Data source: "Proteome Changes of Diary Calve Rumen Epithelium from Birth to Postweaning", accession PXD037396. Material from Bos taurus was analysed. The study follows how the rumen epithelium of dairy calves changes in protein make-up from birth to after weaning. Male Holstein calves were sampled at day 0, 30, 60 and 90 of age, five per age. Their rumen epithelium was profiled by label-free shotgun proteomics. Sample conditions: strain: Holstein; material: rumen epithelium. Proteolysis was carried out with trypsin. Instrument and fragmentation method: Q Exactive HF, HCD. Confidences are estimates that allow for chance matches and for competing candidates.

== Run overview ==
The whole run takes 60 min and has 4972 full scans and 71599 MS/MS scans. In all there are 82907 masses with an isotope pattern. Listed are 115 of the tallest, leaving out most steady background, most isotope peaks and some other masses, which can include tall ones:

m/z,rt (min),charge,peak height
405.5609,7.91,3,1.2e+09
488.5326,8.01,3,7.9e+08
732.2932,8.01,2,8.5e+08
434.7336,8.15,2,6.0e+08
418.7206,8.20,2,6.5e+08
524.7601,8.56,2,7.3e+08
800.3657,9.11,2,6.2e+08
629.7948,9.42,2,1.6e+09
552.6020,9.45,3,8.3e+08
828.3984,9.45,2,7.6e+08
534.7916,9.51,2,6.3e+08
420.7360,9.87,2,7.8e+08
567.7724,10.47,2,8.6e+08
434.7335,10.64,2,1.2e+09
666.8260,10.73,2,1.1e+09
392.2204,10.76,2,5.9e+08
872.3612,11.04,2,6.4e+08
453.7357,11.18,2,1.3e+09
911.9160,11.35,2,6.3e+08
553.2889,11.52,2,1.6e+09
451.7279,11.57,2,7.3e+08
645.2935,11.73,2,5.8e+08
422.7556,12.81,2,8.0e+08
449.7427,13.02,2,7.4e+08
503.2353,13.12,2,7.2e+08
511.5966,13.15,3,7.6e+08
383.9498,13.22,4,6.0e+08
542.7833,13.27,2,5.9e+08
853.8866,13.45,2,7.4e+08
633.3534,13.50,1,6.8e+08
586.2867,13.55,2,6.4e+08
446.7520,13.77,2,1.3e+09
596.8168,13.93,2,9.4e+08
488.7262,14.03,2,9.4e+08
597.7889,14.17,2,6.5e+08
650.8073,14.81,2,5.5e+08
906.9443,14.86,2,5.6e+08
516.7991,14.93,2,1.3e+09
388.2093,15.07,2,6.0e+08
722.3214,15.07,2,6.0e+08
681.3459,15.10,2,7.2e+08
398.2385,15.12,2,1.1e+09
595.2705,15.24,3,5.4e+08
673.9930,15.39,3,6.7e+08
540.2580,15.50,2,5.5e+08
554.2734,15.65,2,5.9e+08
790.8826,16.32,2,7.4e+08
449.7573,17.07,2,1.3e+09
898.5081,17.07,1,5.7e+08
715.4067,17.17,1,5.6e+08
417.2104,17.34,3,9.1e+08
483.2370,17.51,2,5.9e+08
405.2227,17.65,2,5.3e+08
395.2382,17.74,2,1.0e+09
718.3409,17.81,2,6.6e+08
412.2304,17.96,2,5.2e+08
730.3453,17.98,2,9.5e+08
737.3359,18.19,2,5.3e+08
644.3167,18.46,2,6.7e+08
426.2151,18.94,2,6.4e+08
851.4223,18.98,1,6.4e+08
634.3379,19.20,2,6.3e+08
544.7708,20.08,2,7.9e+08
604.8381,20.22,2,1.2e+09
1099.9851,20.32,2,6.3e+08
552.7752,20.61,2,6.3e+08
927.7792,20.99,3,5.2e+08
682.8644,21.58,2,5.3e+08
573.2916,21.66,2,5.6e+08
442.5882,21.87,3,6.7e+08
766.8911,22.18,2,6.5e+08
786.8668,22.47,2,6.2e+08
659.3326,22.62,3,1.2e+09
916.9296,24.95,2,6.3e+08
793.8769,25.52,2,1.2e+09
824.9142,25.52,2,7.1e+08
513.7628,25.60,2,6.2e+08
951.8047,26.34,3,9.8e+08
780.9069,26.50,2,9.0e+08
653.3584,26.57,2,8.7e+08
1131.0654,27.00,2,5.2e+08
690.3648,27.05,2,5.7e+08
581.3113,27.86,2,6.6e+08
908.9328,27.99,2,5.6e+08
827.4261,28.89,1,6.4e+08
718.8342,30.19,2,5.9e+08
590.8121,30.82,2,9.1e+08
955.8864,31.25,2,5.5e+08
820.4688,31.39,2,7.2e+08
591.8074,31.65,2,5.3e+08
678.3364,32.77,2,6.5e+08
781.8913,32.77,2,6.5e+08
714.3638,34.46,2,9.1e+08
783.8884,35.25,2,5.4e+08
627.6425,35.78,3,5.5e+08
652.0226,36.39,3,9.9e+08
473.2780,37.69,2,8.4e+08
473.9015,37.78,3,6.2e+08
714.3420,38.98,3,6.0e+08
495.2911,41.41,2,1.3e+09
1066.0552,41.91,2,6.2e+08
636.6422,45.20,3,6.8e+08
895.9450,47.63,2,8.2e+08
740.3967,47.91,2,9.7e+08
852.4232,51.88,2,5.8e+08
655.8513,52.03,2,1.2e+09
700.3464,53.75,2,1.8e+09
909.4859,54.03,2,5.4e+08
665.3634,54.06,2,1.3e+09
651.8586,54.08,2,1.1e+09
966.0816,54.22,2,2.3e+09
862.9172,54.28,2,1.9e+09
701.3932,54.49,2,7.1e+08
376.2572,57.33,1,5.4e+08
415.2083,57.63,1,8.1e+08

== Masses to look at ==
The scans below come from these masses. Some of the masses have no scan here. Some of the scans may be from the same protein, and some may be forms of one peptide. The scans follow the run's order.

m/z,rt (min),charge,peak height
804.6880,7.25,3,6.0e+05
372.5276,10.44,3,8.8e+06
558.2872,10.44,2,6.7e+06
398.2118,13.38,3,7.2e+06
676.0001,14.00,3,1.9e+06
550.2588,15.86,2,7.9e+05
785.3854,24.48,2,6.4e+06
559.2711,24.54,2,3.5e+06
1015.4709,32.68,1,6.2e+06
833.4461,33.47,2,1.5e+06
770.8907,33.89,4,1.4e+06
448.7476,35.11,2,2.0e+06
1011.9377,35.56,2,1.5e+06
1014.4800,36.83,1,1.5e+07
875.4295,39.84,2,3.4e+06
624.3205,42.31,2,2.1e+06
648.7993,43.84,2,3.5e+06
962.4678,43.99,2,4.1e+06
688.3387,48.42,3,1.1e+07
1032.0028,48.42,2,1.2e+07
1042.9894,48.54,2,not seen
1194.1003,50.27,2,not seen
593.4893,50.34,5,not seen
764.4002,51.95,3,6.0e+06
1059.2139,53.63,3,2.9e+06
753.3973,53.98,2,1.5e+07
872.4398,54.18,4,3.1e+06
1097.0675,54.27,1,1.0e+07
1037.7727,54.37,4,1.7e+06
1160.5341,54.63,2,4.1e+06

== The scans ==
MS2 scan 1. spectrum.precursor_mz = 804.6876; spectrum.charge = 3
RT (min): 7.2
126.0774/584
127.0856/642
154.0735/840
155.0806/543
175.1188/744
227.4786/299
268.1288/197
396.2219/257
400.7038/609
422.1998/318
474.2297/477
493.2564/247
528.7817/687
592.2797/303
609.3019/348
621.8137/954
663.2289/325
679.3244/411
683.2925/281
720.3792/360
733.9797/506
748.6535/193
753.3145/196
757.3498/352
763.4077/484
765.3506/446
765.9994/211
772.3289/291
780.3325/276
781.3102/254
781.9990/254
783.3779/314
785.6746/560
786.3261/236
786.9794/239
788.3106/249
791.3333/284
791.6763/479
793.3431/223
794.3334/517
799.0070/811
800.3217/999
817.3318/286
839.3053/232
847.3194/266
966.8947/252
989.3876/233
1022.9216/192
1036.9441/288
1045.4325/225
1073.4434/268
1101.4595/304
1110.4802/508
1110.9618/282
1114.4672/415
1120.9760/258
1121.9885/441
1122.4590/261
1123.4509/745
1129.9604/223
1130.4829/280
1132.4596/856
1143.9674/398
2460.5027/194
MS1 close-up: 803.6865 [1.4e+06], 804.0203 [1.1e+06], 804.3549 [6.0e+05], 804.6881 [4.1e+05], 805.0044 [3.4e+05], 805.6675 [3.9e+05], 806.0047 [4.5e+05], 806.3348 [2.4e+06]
Possible sequences: no reliable match

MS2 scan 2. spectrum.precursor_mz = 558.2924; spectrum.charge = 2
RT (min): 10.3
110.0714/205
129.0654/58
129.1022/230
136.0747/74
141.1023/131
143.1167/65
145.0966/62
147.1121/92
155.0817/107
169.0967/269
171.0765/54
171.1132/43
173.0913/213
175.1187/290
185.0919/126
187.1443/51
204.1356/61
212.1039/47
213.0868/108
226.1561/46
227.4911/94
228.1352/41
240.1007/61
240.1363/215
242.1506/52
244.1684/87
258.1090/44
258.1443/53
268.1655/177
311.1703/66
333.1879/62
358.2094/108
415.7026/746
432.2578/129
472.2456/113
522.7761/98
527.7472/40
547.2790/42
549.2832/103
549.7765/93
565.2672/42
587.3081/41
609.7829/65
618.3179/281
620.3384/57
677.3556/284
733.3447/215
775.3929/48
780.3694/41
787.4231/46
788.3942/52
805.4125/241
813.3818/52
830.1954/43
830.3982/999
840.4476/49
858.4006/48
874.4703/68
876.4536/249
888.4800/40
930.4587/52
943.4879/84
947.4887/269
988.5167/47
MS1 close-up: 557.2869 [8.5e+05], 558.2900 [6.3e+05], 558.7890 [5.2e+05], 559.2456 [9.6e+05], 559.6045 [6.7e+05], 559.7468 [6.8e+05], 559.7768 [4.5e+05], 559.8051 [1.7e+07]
Possible sequences: {"APAAQGSLSGTR": "99%"}
Peak annotations: 141.1023 (a2) | 169.0967 (b2) | 175.1187 (y1) | 240.1363 (b3) | 258.1443 (int(GSL)) | 311.1703 (b4) | 333.1879 (y3) | 522.7761 (y11²⁺) | 549.2832 (p-H2O²⁺) | 549.7765 (p-NH3²⁺) | 565.2672 (b7-H2O) | 620.3384 (y6) | 677.3556 (y7) | 788.3942 (y8-NH3) | 805.4125 (y8) | 876.4536 (y9) | 930.4587 (y10-NH3) | 947.4887 (y10)
Another precursor seems to contribute: ATLPDADKER, 2+, precursor 558.29. Ions: 173.0913 (b2) | 432.2578 (y3) | 547.2790 (y4) | 618.3179 (y5) | 733.3447 (y6) | 830.3982 (y7) | 943.4879 (y8)

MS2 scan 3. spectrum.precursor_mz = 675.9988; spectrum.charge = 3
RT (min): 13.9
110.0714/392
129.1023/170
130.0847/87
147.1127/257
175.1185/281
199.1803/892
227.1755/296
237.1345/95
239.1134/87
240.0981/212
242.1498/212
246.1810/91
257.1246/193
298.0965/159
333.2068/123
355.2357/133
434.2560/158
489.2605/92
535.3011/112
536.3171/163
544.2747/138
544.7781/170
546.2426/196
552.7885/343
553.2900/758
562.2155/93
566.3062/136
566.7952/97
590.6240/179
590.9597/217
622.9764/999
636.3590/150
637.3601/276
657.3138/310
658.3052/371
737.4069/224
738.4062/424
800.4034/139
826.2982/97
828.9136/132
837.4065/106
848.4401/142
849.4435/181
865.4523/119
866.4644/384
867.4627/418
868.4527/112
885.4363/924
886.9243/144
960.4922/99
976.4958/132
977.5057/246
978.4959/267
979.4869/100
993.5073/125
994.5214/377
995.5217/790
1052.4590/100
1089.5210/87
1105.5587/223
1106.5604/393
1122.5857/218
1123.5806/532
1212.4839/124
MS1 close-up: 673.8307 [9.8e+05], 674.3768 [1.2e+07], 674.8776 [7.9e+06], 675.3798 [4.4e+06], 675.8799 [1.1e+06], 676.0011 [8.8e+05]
Possible sequences: no reliable match

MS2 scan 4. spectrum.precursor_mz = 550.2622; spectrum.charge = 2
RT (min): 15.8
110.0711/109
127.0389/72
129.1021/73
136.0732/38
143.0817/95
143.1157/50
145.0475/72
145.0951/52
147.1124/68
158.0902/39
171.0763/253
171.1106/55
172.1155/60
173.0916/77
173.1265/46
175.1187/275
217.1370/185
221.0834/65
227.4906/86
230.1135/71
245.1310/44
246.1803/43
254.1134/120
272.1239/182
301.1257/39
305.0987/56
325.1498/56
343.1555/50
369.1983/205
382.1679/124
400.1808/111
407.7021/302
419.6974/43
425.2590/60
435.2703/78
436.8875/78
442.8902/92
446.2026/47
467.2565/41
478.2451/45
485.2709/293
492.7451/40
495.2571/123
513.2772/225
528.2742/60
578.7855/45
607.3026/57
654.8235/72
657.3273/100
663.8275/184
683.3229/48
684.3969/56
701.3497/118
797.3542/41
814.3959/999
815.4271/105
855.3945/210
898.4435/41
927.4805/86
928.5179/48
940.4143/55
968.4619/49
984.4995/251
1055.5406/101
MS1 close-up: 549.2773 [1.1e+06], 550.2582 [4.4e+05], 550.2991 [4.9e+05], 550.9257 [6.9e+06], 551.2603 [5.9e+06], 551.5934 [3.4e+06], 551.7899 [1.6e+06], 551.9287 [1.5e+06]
Possible sequences: {"MLGEEDHLR": "90%"}
Peak annotations: 110.0711 (imm H) | 158.0902 (y1-NH3) | 175.1187 (y1) | 217.1370 (a2) | 245.1310 (b2) | 425.2590 (y3) | 855.3945 (y7)

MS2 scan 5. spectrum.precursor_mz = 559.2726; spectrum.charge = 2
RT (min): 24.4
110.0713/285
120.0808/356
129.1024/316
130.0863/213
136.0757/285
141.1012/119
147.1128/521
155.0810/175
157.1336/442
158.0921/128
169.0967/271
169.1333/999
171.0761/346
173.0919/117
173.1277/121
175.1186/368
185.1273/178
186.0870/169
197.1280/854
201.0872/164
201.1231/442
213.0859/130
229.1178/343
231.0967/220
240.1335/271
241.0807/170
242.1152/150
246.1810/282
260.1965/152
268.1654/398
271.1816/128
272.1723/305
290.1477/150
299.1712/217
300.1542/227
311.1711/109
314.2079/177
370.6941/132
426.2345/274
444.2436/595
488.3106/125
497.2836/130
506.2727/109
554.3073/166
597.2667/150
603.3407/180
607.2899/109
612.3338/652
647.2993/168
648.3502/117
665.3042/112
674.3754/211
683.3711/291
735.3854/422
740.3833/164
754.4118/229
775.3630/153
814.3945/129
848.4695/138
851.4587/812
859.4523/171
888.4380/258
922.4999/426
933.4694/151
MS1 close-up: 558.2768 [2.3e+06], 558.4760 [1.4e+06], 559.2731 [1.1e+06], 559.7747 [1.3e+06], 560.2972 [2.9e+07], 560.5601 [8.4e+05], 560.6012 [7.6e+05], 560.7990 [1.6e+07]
Possible sequences: {"ETFPHSFPR": "90%"}
Peak annotations: 110.0713 (imm H) | 120.0808 (imm F) | 158.0921 (y1-NH3) | 175.1186 (y1) | 213.0859 (b2-H2O) | 231.0967 (b2) | 272.1723 (y2) | 370.6941 (y6²⁺) | 506.2727 (y4) | 740.3833 (y6)

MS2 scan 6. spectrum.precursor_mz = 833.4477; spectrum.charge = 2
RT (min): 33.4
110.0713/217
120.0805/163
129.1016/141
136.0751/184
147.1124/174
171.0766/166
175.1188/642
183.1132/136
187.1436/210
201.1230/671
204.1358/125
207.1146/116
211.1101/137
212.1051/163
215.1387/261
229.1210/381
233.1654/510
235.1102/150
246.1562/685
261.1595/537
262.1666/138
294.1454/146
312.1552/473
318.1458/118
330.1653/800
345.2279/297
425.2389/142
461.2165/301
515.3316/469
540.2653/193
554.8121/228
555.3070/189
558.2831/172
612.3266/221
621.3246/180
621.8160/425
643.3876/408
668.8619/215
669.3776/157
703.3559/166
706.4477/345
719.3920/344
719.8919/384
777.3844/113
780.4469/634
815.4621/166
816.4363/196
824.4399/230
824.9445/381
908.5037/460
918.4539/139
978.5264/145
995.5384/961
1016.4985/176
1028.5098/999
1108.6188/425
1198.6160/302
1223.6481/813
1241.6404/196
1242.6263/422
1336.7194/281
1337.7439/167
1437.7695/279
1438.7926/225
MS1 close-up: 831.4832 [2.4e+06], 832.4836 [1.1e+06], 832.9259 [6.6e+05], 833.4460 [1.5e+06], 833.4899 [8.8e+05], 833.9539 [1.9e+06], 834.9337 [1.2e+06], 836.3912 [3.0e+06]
Possible sequences: {"EVTLDLSQHQGIAVR": "99%"}
Peak annotations: 110.0713 (imm H) | 175.1188 (y1) | 187.1436 (int(TL-CO)) | 201.1230 (a2) | 211.1101 (b2-H2O) | 215.1387 (int(TL)) | 229.1210 (b2) | 312.1552 (b3-H2O) | 330.1653 (b3) | 345.2279 (y3) | 425.2389 (b4-H2O) | 515.3316 (y5) | 540.2653 (b5-H2O) | 554.8121 (y10²⁺) | 612.3266 (y11²⁺) | 643.3876 (y6) | 668.8619 (y12²⁺) | 719.3920 (y13²⁺) | 719.8919 (y13²⁺ M+1) | 780.4469 (y7) | 824.4399 (p-H2O²⁺) | 824.9445 (p-NH3²⁺) | 908.5037 (y8) | 995.5384 (y9) | 1108.6188 (y10) | 1223.6481 (y11) | 1336.7194 (y12) | 1437.7695 (y13)

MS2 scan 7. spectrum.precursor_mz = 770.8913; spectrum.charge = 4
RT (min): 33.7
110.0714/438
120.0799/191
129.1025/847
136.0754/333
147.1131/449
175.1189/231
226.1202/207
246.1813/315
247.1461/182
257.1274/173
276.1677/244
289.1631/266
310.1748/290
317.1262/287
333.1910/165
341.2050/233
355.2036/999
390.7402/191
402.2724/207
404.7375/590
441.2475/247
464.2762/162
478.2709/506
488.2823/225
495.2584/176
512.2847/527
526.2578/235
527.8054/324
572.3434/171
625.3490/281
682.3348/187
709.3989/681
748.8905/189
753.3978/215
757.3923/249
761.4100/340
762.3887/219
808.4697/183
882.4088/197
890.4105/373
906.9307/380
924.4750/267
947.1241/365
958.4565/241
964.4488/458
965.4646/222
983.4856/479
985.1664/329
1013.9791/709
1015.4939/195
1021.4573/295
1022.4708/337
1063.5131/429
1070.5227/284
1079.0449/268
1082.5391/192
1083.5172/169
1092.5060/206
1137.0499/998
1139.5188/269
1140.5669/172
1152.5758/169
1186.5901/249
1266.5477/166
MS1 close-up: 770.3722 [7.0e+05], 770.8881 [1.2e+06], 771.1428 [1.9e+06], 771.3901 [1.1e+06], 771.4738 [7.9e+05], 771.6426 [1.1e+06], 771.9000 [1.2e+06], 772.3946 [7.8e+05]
Possible sequences: {"KLGATTHVFVVDC[Carbamidomethyl]SNREEIYSSVNQVK": "99%"}
Peak annotations: 110.0714 (imm H) | 120.0799 (imm F) | 129.1025 (y1-H2O) | 136.0754 (imm Y) | 147.1131 (y1) | 246.1813 (y2) | 247.1461 (int(VF)) | 355.2036 (b7²⁺) | 404.7375 (b8²⁺) | 441.2475 (int(VNQV)) | 478.2709 (b9²⁺) | 488.2823 (y4) | 527.8054 (b10²⁺) | 572.3434 (b6) | 709.3989 (b7) | 761.4100 (y7) | 808.4697 (b8) | 906.9307 (y15²⁺) | 924.4750 (y8) | 947.1241 (y25³⁺) | 964.4488 (y16²⁺) | 1013.9791 (y17²⁺) | 1063.5131 (y18²⁺) | 1070.5227 (b19-NH3²⁺) | 1079.0449 (b19²⁺) | 1137.0499 (y19²⁺) | 1186.5901 (y20²⁺)

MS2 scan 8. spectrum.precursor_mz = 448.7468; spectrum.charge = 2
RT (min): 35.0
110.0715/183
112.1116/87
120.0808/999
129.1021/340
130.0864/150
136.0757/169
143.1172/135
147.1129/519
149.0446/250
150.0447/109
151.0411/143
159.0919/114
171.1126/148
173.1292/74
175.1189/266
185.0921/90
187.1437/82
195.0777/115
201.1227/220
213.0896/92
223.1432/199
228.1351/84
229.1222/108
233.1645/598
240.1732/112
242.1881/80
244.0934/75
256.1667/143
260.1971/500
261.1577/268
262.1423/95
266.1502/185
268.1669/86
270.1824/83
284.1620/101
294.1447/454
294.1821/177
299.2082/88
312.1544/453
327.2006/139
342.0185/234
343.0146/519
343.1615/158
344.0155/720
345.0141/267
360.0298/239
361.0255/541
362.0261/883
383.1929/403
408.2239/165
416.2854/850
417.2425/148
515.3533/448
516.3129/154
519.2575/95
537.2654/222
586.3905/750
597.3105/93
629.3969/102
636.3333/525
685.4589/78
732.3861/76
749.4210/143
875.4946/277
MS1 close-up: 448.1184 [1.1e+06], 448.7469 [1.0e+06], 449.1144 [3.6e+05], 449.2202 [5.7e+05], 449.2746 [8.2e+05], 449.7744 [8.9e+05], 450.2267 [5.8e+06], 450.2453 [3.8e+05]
Possible sequences: {"FLVENFK": "99%"}
Peak annotations: 120.0808 (imm F) | 129.1021 (y1-H2O) | 130.0864 (y1-NH3) | 147.1129 (y1) | 233.1645 (a2) | 261.1577 (b2) | 294.1821 (y2) | 343.1615 (int(VEN)) | 408.2239 (y3) | 519.2575 (y4-H2O) | 537.2654 (y4) | 636.3333 (y5) | 749.4210 (y6)

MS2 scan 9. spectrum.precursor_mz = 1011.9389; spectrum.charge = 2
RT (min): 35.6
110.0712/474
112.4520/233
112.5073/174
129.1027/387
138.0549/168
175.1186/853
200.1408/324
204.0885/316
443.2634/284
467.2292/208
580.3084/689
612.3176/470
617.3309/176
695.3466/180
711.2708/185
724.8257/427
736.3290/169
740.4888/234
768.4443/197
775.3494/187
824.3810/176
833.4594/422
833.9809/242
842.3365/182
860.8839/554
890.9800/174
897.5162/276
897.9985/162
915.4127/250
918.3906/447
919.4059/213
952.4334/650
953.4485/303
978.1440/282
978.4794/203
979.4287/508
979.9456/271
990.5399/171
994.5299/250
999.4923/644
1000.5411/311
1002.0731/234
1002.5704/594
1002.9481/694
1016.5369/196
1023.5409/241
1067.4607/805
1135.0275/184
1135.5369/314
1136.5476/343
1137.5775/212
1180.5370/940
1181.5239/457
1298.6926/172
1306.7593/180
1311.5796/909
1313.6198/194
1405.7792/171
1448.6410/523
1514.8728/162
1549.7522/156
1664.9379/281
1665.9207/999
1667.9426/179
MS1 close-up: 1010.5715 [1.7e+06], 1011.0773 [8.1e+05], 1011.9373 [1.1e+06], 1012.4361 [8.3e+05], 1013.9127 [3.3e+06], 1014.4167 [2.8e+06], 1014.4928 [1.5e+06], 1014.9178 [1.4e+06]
Possible sequences: {"WN[Deamidated]GNTHMIDQEDLYER as its M+1 isotope": "90%"}
Peak annotations: 110.0712 (imm H) | 175.1186 (y1) | 467.2292 (y3) | 580.3084 (y4) | 695.3466 (y5) | 711.2708 (b6) | 724.8257 (y11²⁺) | 775.3494 (y12²⁺) | 824.3810 (y6) | 842.3365 (b7) | 860.8839 (y14²⁺) | 918.3906 (y15²⁺) | 952.4334 (y7) | 1067.4607 (y8) | 1180.5370 (y9) | 1311.5796 (y10) | 1448.6410 (y11)

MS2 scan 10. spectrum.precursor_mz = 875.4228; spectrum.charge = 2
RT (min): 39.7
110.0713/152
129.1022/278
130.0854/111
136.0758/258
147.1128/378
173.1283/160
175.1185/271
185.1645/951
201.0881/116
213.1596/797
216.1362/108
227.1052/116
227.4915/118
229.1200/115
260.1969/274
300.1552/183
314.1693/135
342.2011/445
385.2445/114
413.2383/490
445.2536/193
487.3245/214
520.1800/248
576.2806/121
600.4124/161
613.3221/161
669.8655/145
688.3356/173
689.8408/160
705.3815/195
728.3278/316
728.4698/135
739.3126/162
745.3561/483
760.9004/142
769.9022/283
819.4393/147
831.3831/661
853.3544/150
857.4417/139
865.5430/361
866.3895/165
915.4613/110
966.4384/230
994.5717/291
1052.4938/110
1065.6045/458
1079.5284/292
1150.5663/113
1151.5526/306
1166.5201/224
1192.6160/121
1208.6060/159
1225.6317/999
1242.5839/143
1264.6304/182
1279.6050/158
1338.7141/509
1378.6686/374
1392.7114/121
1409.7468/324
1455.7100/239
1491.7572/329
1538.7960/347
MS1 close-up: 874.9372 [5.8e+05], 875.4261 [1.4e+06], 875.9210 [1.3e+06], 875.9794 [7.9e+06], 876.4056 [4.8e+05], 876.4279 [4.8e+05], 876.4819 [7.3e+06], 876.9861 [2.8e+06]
Possible sequences: {"SKEYTAC[Carbamidomethyl]ELMNIYK": "55%", "LEELDADKAEM[Oxidation]RASR": "5%"}
Another sequence also explains some of the peaks.
Peak annotations, assuming the first: 129.1022 (y1-H2O) | 130.0854 (y1-NH3) | 136.0758 (imm Y) | 147.1128 (y1) | 216.1362 (b2) | 1052.4938 (y8-H2O) | 1242.5839 (y10)
Another precursor seems to contribute: LVEALC[Carbamidomethyl]AEHQINLIK, 2+, precursor 875.98. Ions: 213.1596 (b2) | 260.1969 (y2) | 342.2011 (b3) | 413.2383 (b4) | 487.3245 (y4) | 600.4124 (y5) | 728.4698 (y6) | 994.5717 (y8) | 1065.6045 (y9) | 1151.5526 (b10) | 1225.6317 (y10) | 1264.6304 (b11) | 1338.7141 (y11) | 1491.7572 (b13) | 1538.7960 (y13)

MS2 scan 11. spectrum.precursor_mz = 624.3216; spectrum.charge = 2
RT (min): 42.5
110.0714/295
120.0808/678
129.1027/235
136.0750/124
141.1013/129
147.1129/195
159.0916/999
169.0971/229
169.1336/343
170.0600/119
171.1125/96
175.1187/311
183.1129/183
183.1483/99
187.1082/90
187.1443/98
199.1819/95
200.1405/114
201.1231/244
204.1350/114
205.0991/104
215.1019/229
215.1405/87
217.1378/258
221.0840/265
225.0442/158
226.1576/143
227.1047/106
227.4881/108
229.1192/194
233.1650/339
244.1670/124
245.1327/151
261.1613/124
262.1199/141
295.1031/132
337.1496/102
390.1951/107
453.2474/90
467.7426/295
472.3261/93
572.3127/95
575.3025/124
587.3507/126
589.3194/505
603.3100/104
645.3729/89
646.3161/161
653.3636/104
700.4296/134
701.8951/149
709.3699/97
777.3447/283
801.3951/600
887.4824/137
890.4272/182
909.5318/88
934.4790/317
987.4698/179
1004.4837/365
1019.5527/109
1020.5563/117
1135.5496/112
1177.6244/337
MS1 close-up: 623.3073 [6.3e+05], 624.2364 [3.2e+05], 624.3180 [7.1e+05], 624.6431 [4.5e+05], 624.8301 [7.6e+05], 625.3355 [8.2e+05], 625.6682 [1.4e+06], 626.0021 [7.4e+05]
Possible sequences: {"LFWPETETPK": "98%"}
Peak annotations: 120.0808 (imm F) | 129.1027 (y1-H2O) | 147.1129 (y1) | 159.0916 (imm W) | 233.1650 (a2) | 244.1670 (y2) | 261.1613 (b2) | 575.3025 (y5) | 801.3951 (y7) | 987.4698 (y8) | 1004.4837 (b8)

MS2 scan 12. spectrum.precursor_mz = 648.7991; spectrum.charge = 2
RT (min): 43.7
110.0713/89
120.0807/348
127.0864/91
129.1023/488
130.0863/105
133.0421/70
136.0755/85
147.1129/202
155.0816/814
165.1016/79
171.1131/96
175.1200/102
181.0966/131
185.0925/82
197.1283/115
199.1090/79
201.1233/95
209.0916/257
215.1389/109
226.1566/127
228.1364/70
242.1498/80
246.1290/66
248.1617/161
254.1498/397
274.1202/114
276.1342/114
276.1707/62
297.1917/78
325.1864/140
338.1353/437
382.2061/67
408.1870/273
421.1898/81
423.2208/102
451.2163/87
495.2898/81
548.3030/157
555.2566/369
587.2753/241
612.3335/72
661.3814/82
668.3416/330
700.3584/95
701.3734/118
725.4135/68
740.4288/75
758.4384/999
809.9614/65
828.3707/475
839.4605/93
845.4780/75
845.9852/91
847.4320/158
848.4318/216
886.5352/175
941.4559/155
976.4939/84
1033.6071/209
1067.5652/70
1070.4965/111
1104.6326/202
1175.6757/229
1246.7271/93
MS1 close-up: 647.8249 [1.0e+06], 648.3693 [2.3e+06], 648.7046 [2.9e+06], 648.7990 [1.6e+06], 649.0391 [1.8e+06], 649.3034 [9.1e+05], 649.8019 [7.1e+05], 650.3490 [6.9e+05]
Possible sequences: {"EPELC[Carbamidomethyl]LFC[Carbamidomethyl]TK": "99%"}
Peak annotations: 120.0807 (imm F) | 129.1023 (y1-H2O) | 130.0863 (y1-NH3) | 133.0421 (imm C(cam)) | 147.1129 (y1) | 199.1090 (a2) | 209.0916 (b2-H2O) | 248.1617 (y2) | 338.1353 (b3-H2O) | 408.1870 (y3) | 421.1898 (int(C[Carbamidomethyl]LF)) | 451.2163 (b4-H2O) | 555.2566 (y4) | 668.3416 (y5) | 828.3707 (y6) | 941.4559 (y7) | 1070.4965 (y8)

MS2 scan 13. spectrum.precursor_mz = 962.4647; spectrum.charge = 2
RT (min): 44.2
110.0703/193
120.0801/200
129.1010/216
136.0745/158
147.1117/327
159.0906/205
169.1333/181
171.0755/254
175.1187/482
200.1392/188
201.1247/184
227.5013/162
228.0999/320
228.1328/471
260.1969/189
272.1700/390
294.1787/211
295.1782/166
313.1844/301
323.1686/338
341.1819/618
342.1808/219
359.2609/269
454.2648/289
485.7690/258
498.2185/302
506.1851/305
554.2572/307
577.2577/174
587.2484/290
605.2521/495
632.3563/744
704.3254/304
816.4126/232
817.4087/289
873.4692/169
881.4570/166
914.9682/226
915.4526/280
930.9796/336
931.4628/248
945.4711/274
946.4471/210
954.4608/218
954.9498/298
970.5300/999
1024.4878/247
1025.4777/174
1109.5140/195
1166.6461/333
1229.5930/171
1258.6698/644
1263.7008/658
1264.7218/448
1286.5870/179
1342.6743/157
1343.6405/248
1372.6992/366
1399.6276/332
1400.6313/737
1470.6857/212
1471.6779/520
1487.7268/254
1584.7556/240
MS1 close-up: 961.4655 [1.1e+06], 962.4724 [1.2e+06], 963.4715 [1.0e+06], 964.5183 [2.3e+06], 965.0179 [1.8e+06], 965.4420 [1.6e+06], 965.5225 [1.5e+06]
Possible sequences: not identified

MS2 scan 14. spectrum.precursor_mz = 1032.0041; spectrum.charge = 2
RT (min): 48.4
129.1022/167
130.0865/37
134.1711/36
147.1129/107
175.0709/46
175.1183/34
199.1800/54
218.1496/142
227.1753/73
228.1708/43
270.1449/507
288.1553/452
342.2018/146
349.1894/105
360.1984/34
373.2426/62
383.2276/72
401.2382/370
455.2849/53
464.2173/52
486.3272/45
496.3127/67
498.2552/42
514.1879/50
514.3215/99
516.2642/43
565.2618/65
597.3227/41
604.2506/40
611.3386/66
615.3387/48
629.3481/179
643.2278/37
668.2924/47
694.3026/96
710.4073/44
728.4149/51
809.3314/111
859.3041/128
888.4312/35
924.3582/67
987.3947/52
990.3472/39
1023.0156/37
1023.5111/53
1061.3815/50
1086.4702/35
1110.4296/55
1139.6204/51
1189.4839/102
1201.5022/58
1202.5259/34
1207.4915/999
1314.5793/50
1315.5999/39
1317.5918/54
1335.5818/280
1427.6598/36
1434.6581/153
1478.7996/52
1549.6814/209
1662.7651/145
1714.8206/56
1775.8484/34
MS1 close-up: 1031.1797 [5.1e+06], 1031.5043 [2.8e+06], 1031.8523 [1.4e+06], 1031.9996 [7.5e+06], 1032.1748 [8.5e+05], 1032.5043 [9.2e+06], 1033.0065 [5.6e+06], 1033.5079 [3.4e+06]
Possible sequences: {"SSILLDVKPWDDETDMAK": "99%"}
Peak annotations: 129.1022 (y1-H2O) | 130.0865 (y1-NH3) | 147.1129 (y1) | 175.0709 (b2) | 199.1800 (int(IL-CO)) | 218.1496 (y2) | 227.1753 (int(IL)) | 228.1708 (int(VK)) | 270.1449 (b3-H2O) | 288.1553 (b3) | 342.2018 (int(LLD)) | 349.1894 (y3) | 373.2426 (a4) | 383.2276 (b4-H2O) | 401.2382 (b4) | 455.2849 (int(ILLD)) | 464.2173 (y4) | 486.3272 (a5) | 496.3127 (b5-H2O) | 514.1879 (int(PWDD)) | 514.3215 (b5) | 565.2618 (y5) | 604.2506 (y10²⁺) | 611.3386 (b6-H2O) | 629.3481 (b6) | 668.2924 (y11²⁺) | 694.3026 (y6) | 710.4073 (b7-H2O) | 728.4149 (b7) | 809.3314 (y7) | 888.4312 (y15²⁺) | 924.3582 (y8) | 1110.4296 (y9) | 1189.4839 (y10-H2O) | 1207.4915 (y10) | 1317.5918 (y11-H2O) | 1335.5818 (y11) | 1434.6581 (y12) | 1549.6814 (y13) | 1662.7651 (y14) | 1714.8206 (b15) | 1775.8484 (y15)

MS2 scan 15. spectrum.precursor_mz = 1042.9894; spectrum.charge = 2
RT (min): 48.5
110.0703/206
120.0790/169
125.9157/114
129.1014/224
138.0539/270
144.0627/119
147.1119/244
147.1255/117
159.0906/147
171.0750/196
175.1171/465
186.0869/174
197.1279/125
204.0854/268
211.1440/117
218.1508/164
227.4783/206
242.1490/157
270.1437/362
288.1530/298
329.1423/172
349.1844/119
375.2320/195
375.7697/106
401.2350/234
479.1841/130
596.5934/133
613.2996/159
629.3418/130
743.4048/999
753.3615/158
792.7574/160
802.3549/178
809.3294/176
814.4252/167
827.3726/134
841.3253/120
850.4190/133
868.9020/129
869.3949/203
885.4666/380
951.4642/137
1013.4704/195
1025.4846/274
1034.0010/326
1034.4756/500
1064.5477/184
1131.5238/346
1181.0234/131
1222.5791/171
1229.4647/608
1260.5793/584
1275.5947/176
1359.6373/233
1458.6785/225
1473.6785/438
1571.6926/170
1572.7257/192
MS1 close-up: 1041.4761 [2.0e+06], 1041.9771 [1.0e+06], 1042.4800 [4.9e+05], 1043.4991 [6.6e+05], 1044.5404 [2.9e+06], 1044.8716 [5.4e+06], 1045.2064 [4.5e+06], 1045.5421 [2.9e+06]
Relative to scan 14, the neutral mass is about 21.97 Da heavier. Shared peaks include that scan's b3, b4, b6, y1, y2, y3 and y7. Shifted by that mass: that scan's y10 to 1229.4647.
Possible sequences: {"SSILLDVKPWDDETDMAK and a sodium ion in place of a proton (+21.982 Da), position not fixed by the fragments": "90%"}
Peak annotations: 129.1014 (y1-H2O) | 147.1119 (y1) | 159.0906 (imm W) | 218.1508 (y2) | 270.1437 (b3-H2O) | 288.1530 (b3) | 349.1844 (y3) | 401.2350 (b4) | 629.3418 (b6) | 809.3294 (y7) | 868.9020 (b15²⁺) | 1034.0010 (p-H2O²⁺) | 1034.4756 (p-NH3²⁺) | 1229.4647 (y10) | 1571.6926 (y13)

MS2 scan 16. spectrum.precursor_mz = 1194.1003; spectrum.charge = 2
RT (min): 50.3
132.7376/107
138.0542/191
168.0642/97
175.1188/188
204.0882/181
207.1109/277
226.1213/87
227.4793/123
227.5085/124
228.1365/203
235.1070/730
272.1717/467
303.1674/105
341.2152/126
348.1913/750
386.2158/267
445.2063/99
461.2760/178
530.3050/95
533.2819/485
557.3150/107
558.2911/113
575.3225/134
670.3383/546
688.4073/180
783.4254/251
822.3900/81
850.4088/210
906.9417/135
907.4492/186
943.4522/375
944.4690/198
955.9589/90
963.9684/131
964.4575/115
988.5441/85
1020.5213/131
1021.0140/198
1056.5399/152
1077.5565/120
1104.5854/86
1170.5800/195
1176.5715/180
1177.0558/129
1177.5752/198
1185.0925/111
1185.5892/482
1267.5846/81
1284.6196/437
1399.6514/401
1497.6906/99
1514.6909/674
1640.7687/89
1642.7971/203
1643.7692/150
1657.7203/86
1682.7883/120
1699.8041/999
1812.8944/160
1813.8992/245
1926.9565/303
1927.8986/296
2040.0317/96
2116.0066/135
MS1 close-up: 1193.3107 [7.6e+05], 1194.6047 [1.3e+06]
Possible sequences: {"SFLLNLGKDDNNLC[Carbamidomethyl]LHFNPR": "99%"}
Peak annotations: 175.1188 (y1) | 207.1109 (a2) | 228.1365 (int(LN)) | 235.1070 (b2) | 272.1717 (y2) | 341.2152 (int(LLN)) | 348.1913 (b3) | 386.2158 (y3) | 461.2760 (b4) | 533.2819 (y4) | 557.3150 (b5-H2O) | 558.2911 (b5-NH3) | 575.3225 (b5) | 670.3383 (y5) | 688.4073 (b6) | 783.4254 (y6) | 850.4088 (y14²⁺) | 906.9417 (y15²⁺) | 907.4492 (y15²⁺ M+1) | 943.4522 (y7) | 963.9684 (y16²⁺) | 988.5441 (b9) | 1020.5213 (y17²⁺) | 1021.0140 (y17²⁺ M+1) | 1056.5399 (y8) | 1170.5800 (y9) | 1185.0925 (p-H2O²⁺) | 1185.5892 (p-NH3²⁺) | 1267.5846 (y10-NH3) | 1284.6196 (y10) | 1399.6514 (y11) | 1514.6909 (y12) | 1642.7971 (y13) | 1682.7883 (y14-NH3) | 1699.8041 (y14) | 1812.8944 (y15) | 1813.8992 (y15 M+1) | 1926.9565 (y16) | 2040.0317 (y17) | 2116.0066 (b18)

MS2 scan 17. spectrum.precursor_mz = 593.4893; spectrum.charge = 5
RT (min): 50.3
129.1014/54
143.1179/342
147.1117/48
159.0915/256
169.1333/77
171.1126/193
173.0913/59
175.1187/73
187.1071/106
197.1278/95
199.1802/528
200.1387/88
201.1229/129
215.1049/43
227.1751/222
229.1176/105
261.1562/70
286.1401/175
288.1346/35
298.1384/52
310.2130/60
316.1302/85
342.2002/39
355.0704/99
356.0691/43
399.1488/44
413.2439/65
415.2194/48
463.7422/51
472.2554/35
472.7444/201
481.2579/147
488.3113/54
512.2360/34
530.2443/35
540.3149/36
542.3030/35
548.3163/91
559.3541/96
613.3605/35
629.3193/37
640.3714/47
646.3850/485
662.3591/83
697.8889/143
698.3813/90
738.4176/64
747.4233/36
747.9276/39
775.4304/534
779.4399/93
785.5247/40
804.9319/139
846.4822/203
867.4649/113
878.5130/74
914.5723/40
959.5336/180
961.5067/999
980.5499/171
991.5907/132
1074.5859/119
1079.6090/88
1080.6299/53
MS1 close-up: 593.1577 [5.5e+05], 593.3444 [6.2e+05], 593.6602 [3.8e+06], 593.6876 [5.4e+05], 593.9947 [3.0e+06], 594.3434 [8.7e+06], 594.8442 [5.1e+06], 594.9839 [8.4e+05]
Possible sequences: unknown

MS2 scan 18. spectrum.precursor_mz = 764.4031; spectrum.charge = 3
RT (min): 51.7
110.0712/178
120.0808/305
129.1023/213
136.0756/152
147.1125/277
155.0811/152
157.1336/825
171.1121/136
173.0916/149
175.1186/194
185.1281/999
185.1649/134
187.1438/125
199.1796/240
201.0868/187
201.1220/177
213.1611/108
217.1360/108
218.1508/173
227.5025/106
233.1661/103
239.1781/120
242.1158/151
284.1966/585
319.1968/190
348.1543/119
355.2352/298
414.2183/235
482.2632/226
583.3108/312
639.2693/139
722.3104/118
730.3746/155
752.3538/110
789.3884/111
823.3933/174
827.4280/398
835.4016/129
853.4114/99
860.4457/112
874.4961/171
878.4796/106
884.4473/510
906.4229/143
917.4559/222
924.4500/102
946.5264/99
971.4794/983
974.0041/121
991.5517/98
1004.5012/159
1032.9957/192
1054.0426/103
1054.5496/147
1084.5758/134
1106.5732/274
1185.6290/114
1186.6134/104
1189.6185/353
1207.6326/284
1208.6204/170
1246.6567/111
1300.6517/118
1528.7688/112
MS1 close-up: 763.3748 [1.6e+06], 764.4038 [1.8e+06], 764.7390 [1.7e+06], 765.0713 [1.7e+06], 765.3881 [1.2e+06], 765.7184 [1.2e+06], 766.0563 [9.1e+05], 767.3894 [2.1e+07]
Possible sequences: {"ALVAIGTHDLDTLSGPFTYTAK": "99%"}
Peak annotations: 110.0712 (imm H) | 120.0808 (imm F) | 129.1023 (y1-H2O) | 136.0756 (imm Y) | 147.1125 (y1) | 155.0811 (int(GP)) | 157.1336 (a2) | 171.1121 (int(VA)) | 173.0916 (int(TA)) | 185.1281 (b2) | 185.1649 (int(LV-CO)) | 201.1220 (y2-NH3) | 213.1611 (int(LV)) | 218.1508 (y2) | 242.1158 (int(SGP)) | 284.1966 (b3) | 319.1968 (y3) | 355.2352 (b4) | 414.2183 (y7²⁺) | 482.2632 (y4) | 583.3108 (y5) | 730.3746 (y6) | 827.4280 (y7) | 860.4457 (b9-H2O) | 878.4796 (b9) | 884.4473 (y8) | 971.4794 (y9) | 991.5517 (b10) | 1004.5012 (y19²⁺) | 1054.0426 (y20²⁺) | 1054.5496 (y20²⁺ M+1) | 1084.5758 (y10) | 1106.5732 (b11) | 1185.6290 (y11) | 1189.6185 (b12-H2O) | 1207.6326 (b12) | 1300.6517 (y12) | 1528.7688 (y14)

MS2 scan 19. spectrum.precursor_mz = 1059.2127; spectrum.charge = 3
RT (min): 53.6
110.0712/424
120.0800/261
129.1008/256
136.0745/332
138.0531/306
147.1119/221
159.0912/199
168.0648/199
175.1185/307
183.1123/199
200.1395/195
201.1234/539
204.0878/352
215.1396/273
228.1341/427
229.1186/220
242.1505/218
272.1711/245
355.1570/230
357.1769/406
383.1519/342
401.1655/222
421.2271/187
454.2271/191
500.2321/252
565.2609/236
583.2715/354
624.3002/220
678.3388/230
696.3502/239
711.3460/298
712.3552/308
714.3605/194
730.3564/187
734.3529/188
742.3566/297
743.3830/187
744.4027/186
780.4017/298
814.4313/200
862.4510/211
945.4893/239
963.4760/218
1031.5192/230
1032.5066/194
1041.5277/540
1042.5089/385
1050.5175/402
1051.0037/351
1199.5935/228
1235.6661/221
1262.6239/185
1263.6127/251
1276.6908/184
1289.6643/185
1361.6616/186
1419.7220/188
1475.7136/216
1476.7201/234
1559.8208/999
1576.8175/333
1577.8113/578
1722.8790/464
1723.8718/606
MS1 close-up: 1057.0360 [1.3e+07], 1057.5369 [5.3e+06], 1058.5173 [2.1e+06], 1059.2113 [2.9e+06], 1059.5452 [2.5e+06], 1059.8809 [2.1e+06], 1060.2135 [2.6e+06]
Possible sequences: {"EVGDVTIVVNN[Deamidated]AGAIYPADLLSTKDEEITK": "35%", "EVGDVTIVVN[Deamidated]NAGAIYPADLLSTKDEEITK": "30%", "EVGDVTIVVNNAGAIYPADLLSTKDEEITK as its M+1 isotope": "20%"}
Peak annotations, assuming the first: 129.1008 (y1-H2O) | 136.0745 (imm Y) | 147.1119 (y1) | 201.1234 (a2) | 229.1186 (b2) | 242.1505 (int(GAI)) | 383.1519 (b4-H2O) | 401.1655 (b4) | 500.2321 (b5) | 583.2715 (b6-H2O) | 696.3502 (b7-H2O) | 714.3605 (b7) | 734.3529 (y6) | 780.4017 (y14²⁺) | 862.4510 (y7) | 945.4893 (y8-H2O) | 963.4760 (y8) | 1032.5066 (y9-H2O) | 1050.5175 (y9) | 1276.6908 (y11) | 1559.8208 (y14) | 1722.8790 (y15) | 1723.8718 (y15 M+1)

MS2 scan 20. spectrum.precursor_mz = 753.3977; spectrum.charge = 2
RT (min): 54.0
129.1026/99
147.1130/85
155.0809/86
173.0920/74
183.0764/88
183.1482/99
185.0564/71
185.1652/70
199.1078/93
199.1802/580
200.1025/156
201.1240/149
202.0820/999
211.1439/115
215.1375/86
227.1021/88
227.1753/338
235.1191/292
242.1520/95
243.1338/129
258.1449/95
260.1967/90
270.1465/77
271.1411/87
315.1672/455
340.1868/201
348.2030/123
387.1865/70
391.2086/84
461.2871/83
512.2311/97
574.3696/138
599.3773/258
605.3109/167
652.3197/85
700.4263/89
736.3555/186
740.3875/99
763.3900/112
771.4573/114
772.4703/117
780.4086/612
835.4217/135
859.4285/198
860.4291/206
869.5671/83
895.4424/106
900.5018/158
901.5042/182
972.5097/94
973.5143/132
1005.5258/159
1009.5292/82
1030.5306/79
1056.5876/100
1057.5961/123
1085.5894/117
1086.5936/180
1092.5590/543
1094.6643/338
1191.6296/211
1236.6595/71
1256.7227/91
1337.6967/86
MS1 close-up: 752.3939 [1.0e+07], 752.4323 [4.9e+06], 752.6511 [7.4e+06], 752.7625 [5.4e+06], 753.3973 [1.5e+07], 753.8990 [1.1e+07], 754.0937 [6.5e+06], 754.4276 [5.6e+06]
Possible sequences: {"SNLVSGLVMSIEEK": "99%"}
Peak annotations: 129.1026 (y1-H2O) | 147.1130 (y1) | 185.0564 (b2-NH3) | 202.0820 (b2) | 258.1449 (y2-H2O) | 315.1672 (b3) | 387.1865 (y3-H2O) | 605.3109 (y5) | 736.3555 (y6) | 835.4217 (y7) | 1005.5258 (y9) | 1092.5590 (y10) | 1191.6296 (y11)

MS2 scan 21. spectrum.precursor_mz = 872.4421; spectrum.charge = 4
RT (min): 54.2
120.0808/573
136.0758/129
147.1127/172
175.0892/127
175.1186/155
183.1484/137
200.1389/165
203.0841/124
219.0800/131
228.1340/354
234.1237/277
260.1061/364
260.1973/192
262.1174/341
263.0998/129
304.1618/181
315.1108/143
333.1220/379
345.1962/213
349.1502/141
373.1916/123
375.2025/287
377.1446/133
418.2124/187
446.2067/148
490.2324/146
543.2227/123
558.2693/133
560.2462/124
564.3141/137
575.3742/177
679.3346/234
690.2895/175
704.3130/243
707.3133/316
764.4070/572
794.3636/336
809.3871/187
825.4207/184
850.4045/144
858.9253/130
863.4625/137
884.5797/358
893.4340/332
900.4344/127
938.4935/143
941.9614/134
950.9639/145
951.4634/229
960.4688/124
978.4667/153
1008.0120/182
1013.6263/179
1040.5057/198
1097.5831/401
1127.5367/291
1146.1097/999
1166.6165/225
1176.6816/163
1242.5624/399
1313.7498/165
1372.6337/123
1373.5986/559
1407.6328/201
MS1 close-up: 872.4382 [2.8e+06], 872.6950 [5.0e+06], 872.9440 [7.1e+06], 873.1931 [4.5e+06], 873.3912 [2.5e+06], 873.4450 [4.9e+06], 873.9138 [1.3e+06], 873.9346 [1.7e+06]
Possible sequences: {"MSNINFLNFDPPIEEFHQHYEPLVTTLIK": "99%"}
Peak annotations: 120.0808 (imm F) | 136.0758 (imm Y) | 147.1127 (y1) | 200.1389 (int(NI-CO)) | 219.0800 (b2) | 228.1340 (int(NI)) | 234.1237 (int(NF-CO)) | 260.1973 (y2) | 262.1174 (int(NF)) | 315.1108 (b3-H2O) | 333.1220 (b3) | 375.2025 (int(INF)) | 377.1446 (int(NFD)) | 418.2124 (a4) | 446.2067 (b4) | 490.2324 (int(LNFD)) | 543.2227 (b5-NH3) | 560.2462 (b5) | 575.3742 (y5) | 690.2895 (b6-NH3) | 707.3133 (b6) | 764.4070 (y19³⁺) | 863.4625 (y14²⁺) | 884.5797 (y8) | 1013.6263 (y9) | 1097.5831 (y18²⁺) | 1146.1097 (y19²⁺) | 1176.6816 (y10) | 1313.7498 (y11) | 1372.6337 (b12-H2O) | 1373.5986 (b12-NH3)

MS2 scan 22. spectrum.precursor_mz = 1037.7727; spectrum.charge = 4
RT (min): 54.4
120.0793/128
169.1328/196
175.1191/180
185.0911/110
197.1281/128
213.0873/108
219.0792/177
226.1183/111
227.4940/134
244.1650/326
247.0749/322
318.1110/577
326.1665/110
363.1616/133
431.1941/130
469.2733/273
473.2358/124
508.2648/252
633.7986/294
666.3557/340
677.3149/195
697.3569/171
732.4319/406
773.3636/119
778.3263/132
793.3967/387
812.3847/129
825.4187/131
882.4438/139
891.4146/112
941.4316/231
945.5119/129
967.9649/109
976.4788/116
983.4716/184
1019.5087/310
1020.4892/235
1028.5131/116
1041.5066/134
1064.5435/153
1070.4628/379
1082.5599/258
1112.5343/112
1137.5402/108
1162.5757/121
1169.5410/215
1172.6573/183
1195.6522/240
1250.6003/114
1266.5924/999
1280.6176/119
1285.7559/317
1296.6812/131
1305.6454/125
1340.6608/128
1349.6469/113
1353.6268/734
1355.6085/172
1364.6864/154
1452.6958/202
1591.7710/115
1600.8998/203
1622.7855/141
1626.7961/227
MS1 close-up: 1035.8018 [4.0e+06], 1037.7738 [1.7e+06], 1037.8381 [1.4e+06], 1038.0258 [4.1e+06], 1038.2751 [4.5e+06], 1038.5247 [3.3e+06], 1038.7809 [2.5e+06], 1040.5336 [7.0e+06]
Possible sequences: {"ALNEFHLGTVLTTDNPDLFINSIGLVSPVEEDNNPQPK": "90%"}
Peak annotations: 120.0793 (imm F) | 169.1328 (int(PV-CO)) | 185.0911 (int(SP)) | 197.1281 (int(PV)) | 213.0873 (int(PD)) | 226.1183 (int(PQ)) | 244.1650 (y2) | 469.2733 (y4) | 473.2358 (int(PDLF)) | 633.7986 (y11²⁺) | 677.3149 (y12²⁺) | 697.3569 (y6) | 812.3847 (y7) | 825.4187 (b7) | 882.4438 (b8) | 941.4316 (y8) | 967.9649 (b18-NH3²⁺) | 976.4788 (b18²⁺) | 1041.5066 (b19-NH3²⁺) | 1064.5435 (b10-H2O) | 1070.4628 (y9) | 1082.5599 (b10) | 1169.5410 (y10) | 1195.6522 (b11) | 1266.5924 (y11) | 1296.6812 (b12) | 1353.6268 (y12) | 1452.6958 (y13) | 1622.7855 (y15) | 1626.7961 (b15)

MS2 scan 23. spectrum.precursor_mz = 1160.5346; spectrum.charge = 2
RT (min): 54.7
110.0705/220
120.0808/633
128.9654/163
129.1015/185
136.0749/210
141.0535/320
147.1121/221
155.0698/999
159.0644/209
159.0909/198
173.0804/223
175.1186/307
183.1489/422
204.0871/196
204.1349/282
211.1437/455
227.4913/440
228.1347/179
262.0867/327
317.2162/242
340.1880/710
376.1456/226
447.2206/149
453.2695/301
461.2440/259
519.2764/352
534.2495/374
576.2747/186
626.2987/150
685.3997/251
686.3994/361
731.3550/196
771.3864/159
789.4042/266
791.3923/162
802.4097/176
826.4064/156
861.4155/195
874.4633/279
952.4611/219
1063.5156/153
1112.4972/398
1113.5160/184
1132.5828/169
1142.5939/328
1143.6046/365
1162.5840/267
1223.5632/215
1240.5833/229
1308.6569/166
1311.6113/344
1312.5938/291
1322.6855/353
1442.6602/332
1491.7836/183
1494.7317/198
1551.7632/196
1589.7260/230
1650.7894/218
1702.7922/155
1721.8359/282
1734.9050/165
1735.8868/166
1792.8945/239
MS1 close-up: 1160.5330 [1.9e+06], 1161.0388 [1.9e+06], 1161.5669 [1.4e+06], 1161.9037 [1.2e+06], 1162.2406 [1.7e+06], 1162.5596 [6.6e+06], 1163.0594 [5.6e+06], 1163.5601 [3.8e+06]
Possible sequences: {"DYPLELFMAQC[Carbamidomethyl]YGNVSDLGK": "99%"}
Peak annotations: 120.0808 (imm F) | 129.1015 (y1-H2O) | 136.0749 (imm Y) | 147.1121 (y1) | 204.1349 (y2) | 317.2162 (y3) | 340.1880 (int(PLE)) | 376.1456 (b3) | 453.2695 (int(PLEL)) | 519.2764 (y5) | 731.3550 (b6) | 771.3864 (y8-H2O) | 789.4042 (y8) | 952.4611 (y9) | 1112.4972 (y10) | 1240.5833 (y11) | 1311.6113 (y12) | 1442.6602 (y13) | 1589.7260 (y14) | 1702.7922 (y15)

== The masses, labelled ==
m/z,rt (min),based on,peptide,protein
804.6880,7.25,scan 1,no label,-
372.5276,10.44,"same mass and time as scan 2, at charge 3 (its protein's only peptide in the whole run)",APAAQGSLSGTR,TBC1D10A (rests on one peptide)
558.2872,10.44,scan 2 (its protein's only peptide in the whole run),APAAQGSLSGTR,TBC1D10A (rests on one peptide)
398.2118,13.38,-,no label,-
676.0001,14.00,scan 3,no label,-
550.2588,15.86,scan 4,MLGEEDHLR,SERPINB8
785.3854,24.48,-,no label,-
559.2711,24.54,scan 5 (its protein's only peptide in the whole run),ETFPHSFPR,RELCH (rests on one peptide)
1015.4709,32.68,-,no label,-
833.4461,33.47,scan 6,EVTLDLSQHQGIAVR,QSOX1
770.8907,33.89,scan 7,KLGATTHVFVVDC[Carbamidomethyl]SNREEIYSSVNQVK,HSD17B13
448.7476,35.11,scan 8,FLVENFK,SUSD2
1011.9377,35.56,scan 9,WN[Deamidated]GNTHMIDQEDLYER as its M+1 isotope,PCYOX1
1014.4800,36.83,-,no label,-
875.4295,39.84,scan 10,SKEYTAC[Carbamidomethyl]ELMNIYK (uncertain),"FARSB, if the peptide is right"
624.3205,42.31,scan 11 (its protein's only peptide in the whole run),LFWPETETPK,SLC28A3 (rests on one peptide)
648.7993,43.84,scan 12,EPELC[Carbamidomethyl]LFC[Carbamidomethyl]TK,IL36A
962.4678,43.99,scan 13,no label,-
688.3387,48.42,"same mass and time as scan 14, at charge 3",SSILLDVKPWDDETDMAK,EEF1B
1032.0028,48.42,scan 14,SSILLDVKPWDDETDMAK,EEF1B
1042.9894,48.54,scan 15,"SSILLDVKPWDDETDMAK, carrying a sodium ion in place of a proton (+21.982 Da) at an undetermined site",EEF1B
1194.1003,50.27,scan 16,SFLLNLGKDDNNLC[Carbamidomethyl]LHFNPR,LGALS1
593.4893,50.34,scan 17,no label,-
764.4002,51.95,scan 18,ALVAIGTHDLDTLSGPFTYTAK,FARSB
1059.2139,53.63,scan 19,EVGDVTIVVNN[Deamidated]AGAIYPADLLSTKDEEITK (modification uncertain),HSD17B13
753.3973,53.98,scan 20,SNLVSGLVMSIEEK,PCYOX1
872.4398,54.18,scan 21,MSNINFLNFDPPIEEFHQHYEPLVTTLIK,PCYOX1
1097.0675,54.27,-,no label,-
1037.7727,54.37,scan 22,ALNEFHLGTVLTTDNPDLFINSIGLVSPVEEDNNPQPK,PCYOX1
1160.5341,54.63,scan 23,DYPLELFMAQC[Carbamidomethyl]YGNVSDLGK,BCKDHA

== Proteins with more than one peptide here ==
- Scans 7 and 19: 2 peptides of 17beta-estradiol 17-dehydrogenase (HSD17B13, Q29RS1). These scans cover residues 82-108 and 110-139 of its 300 residues.
- Scans 9, 20, 21 and 22: 4 peptides of Prenylcysteine oxidase 1 (PCYOX1, F1N2K1). These scans cover residues 270-283, 324-352, 364-401 and 488-503 of its 508 residues.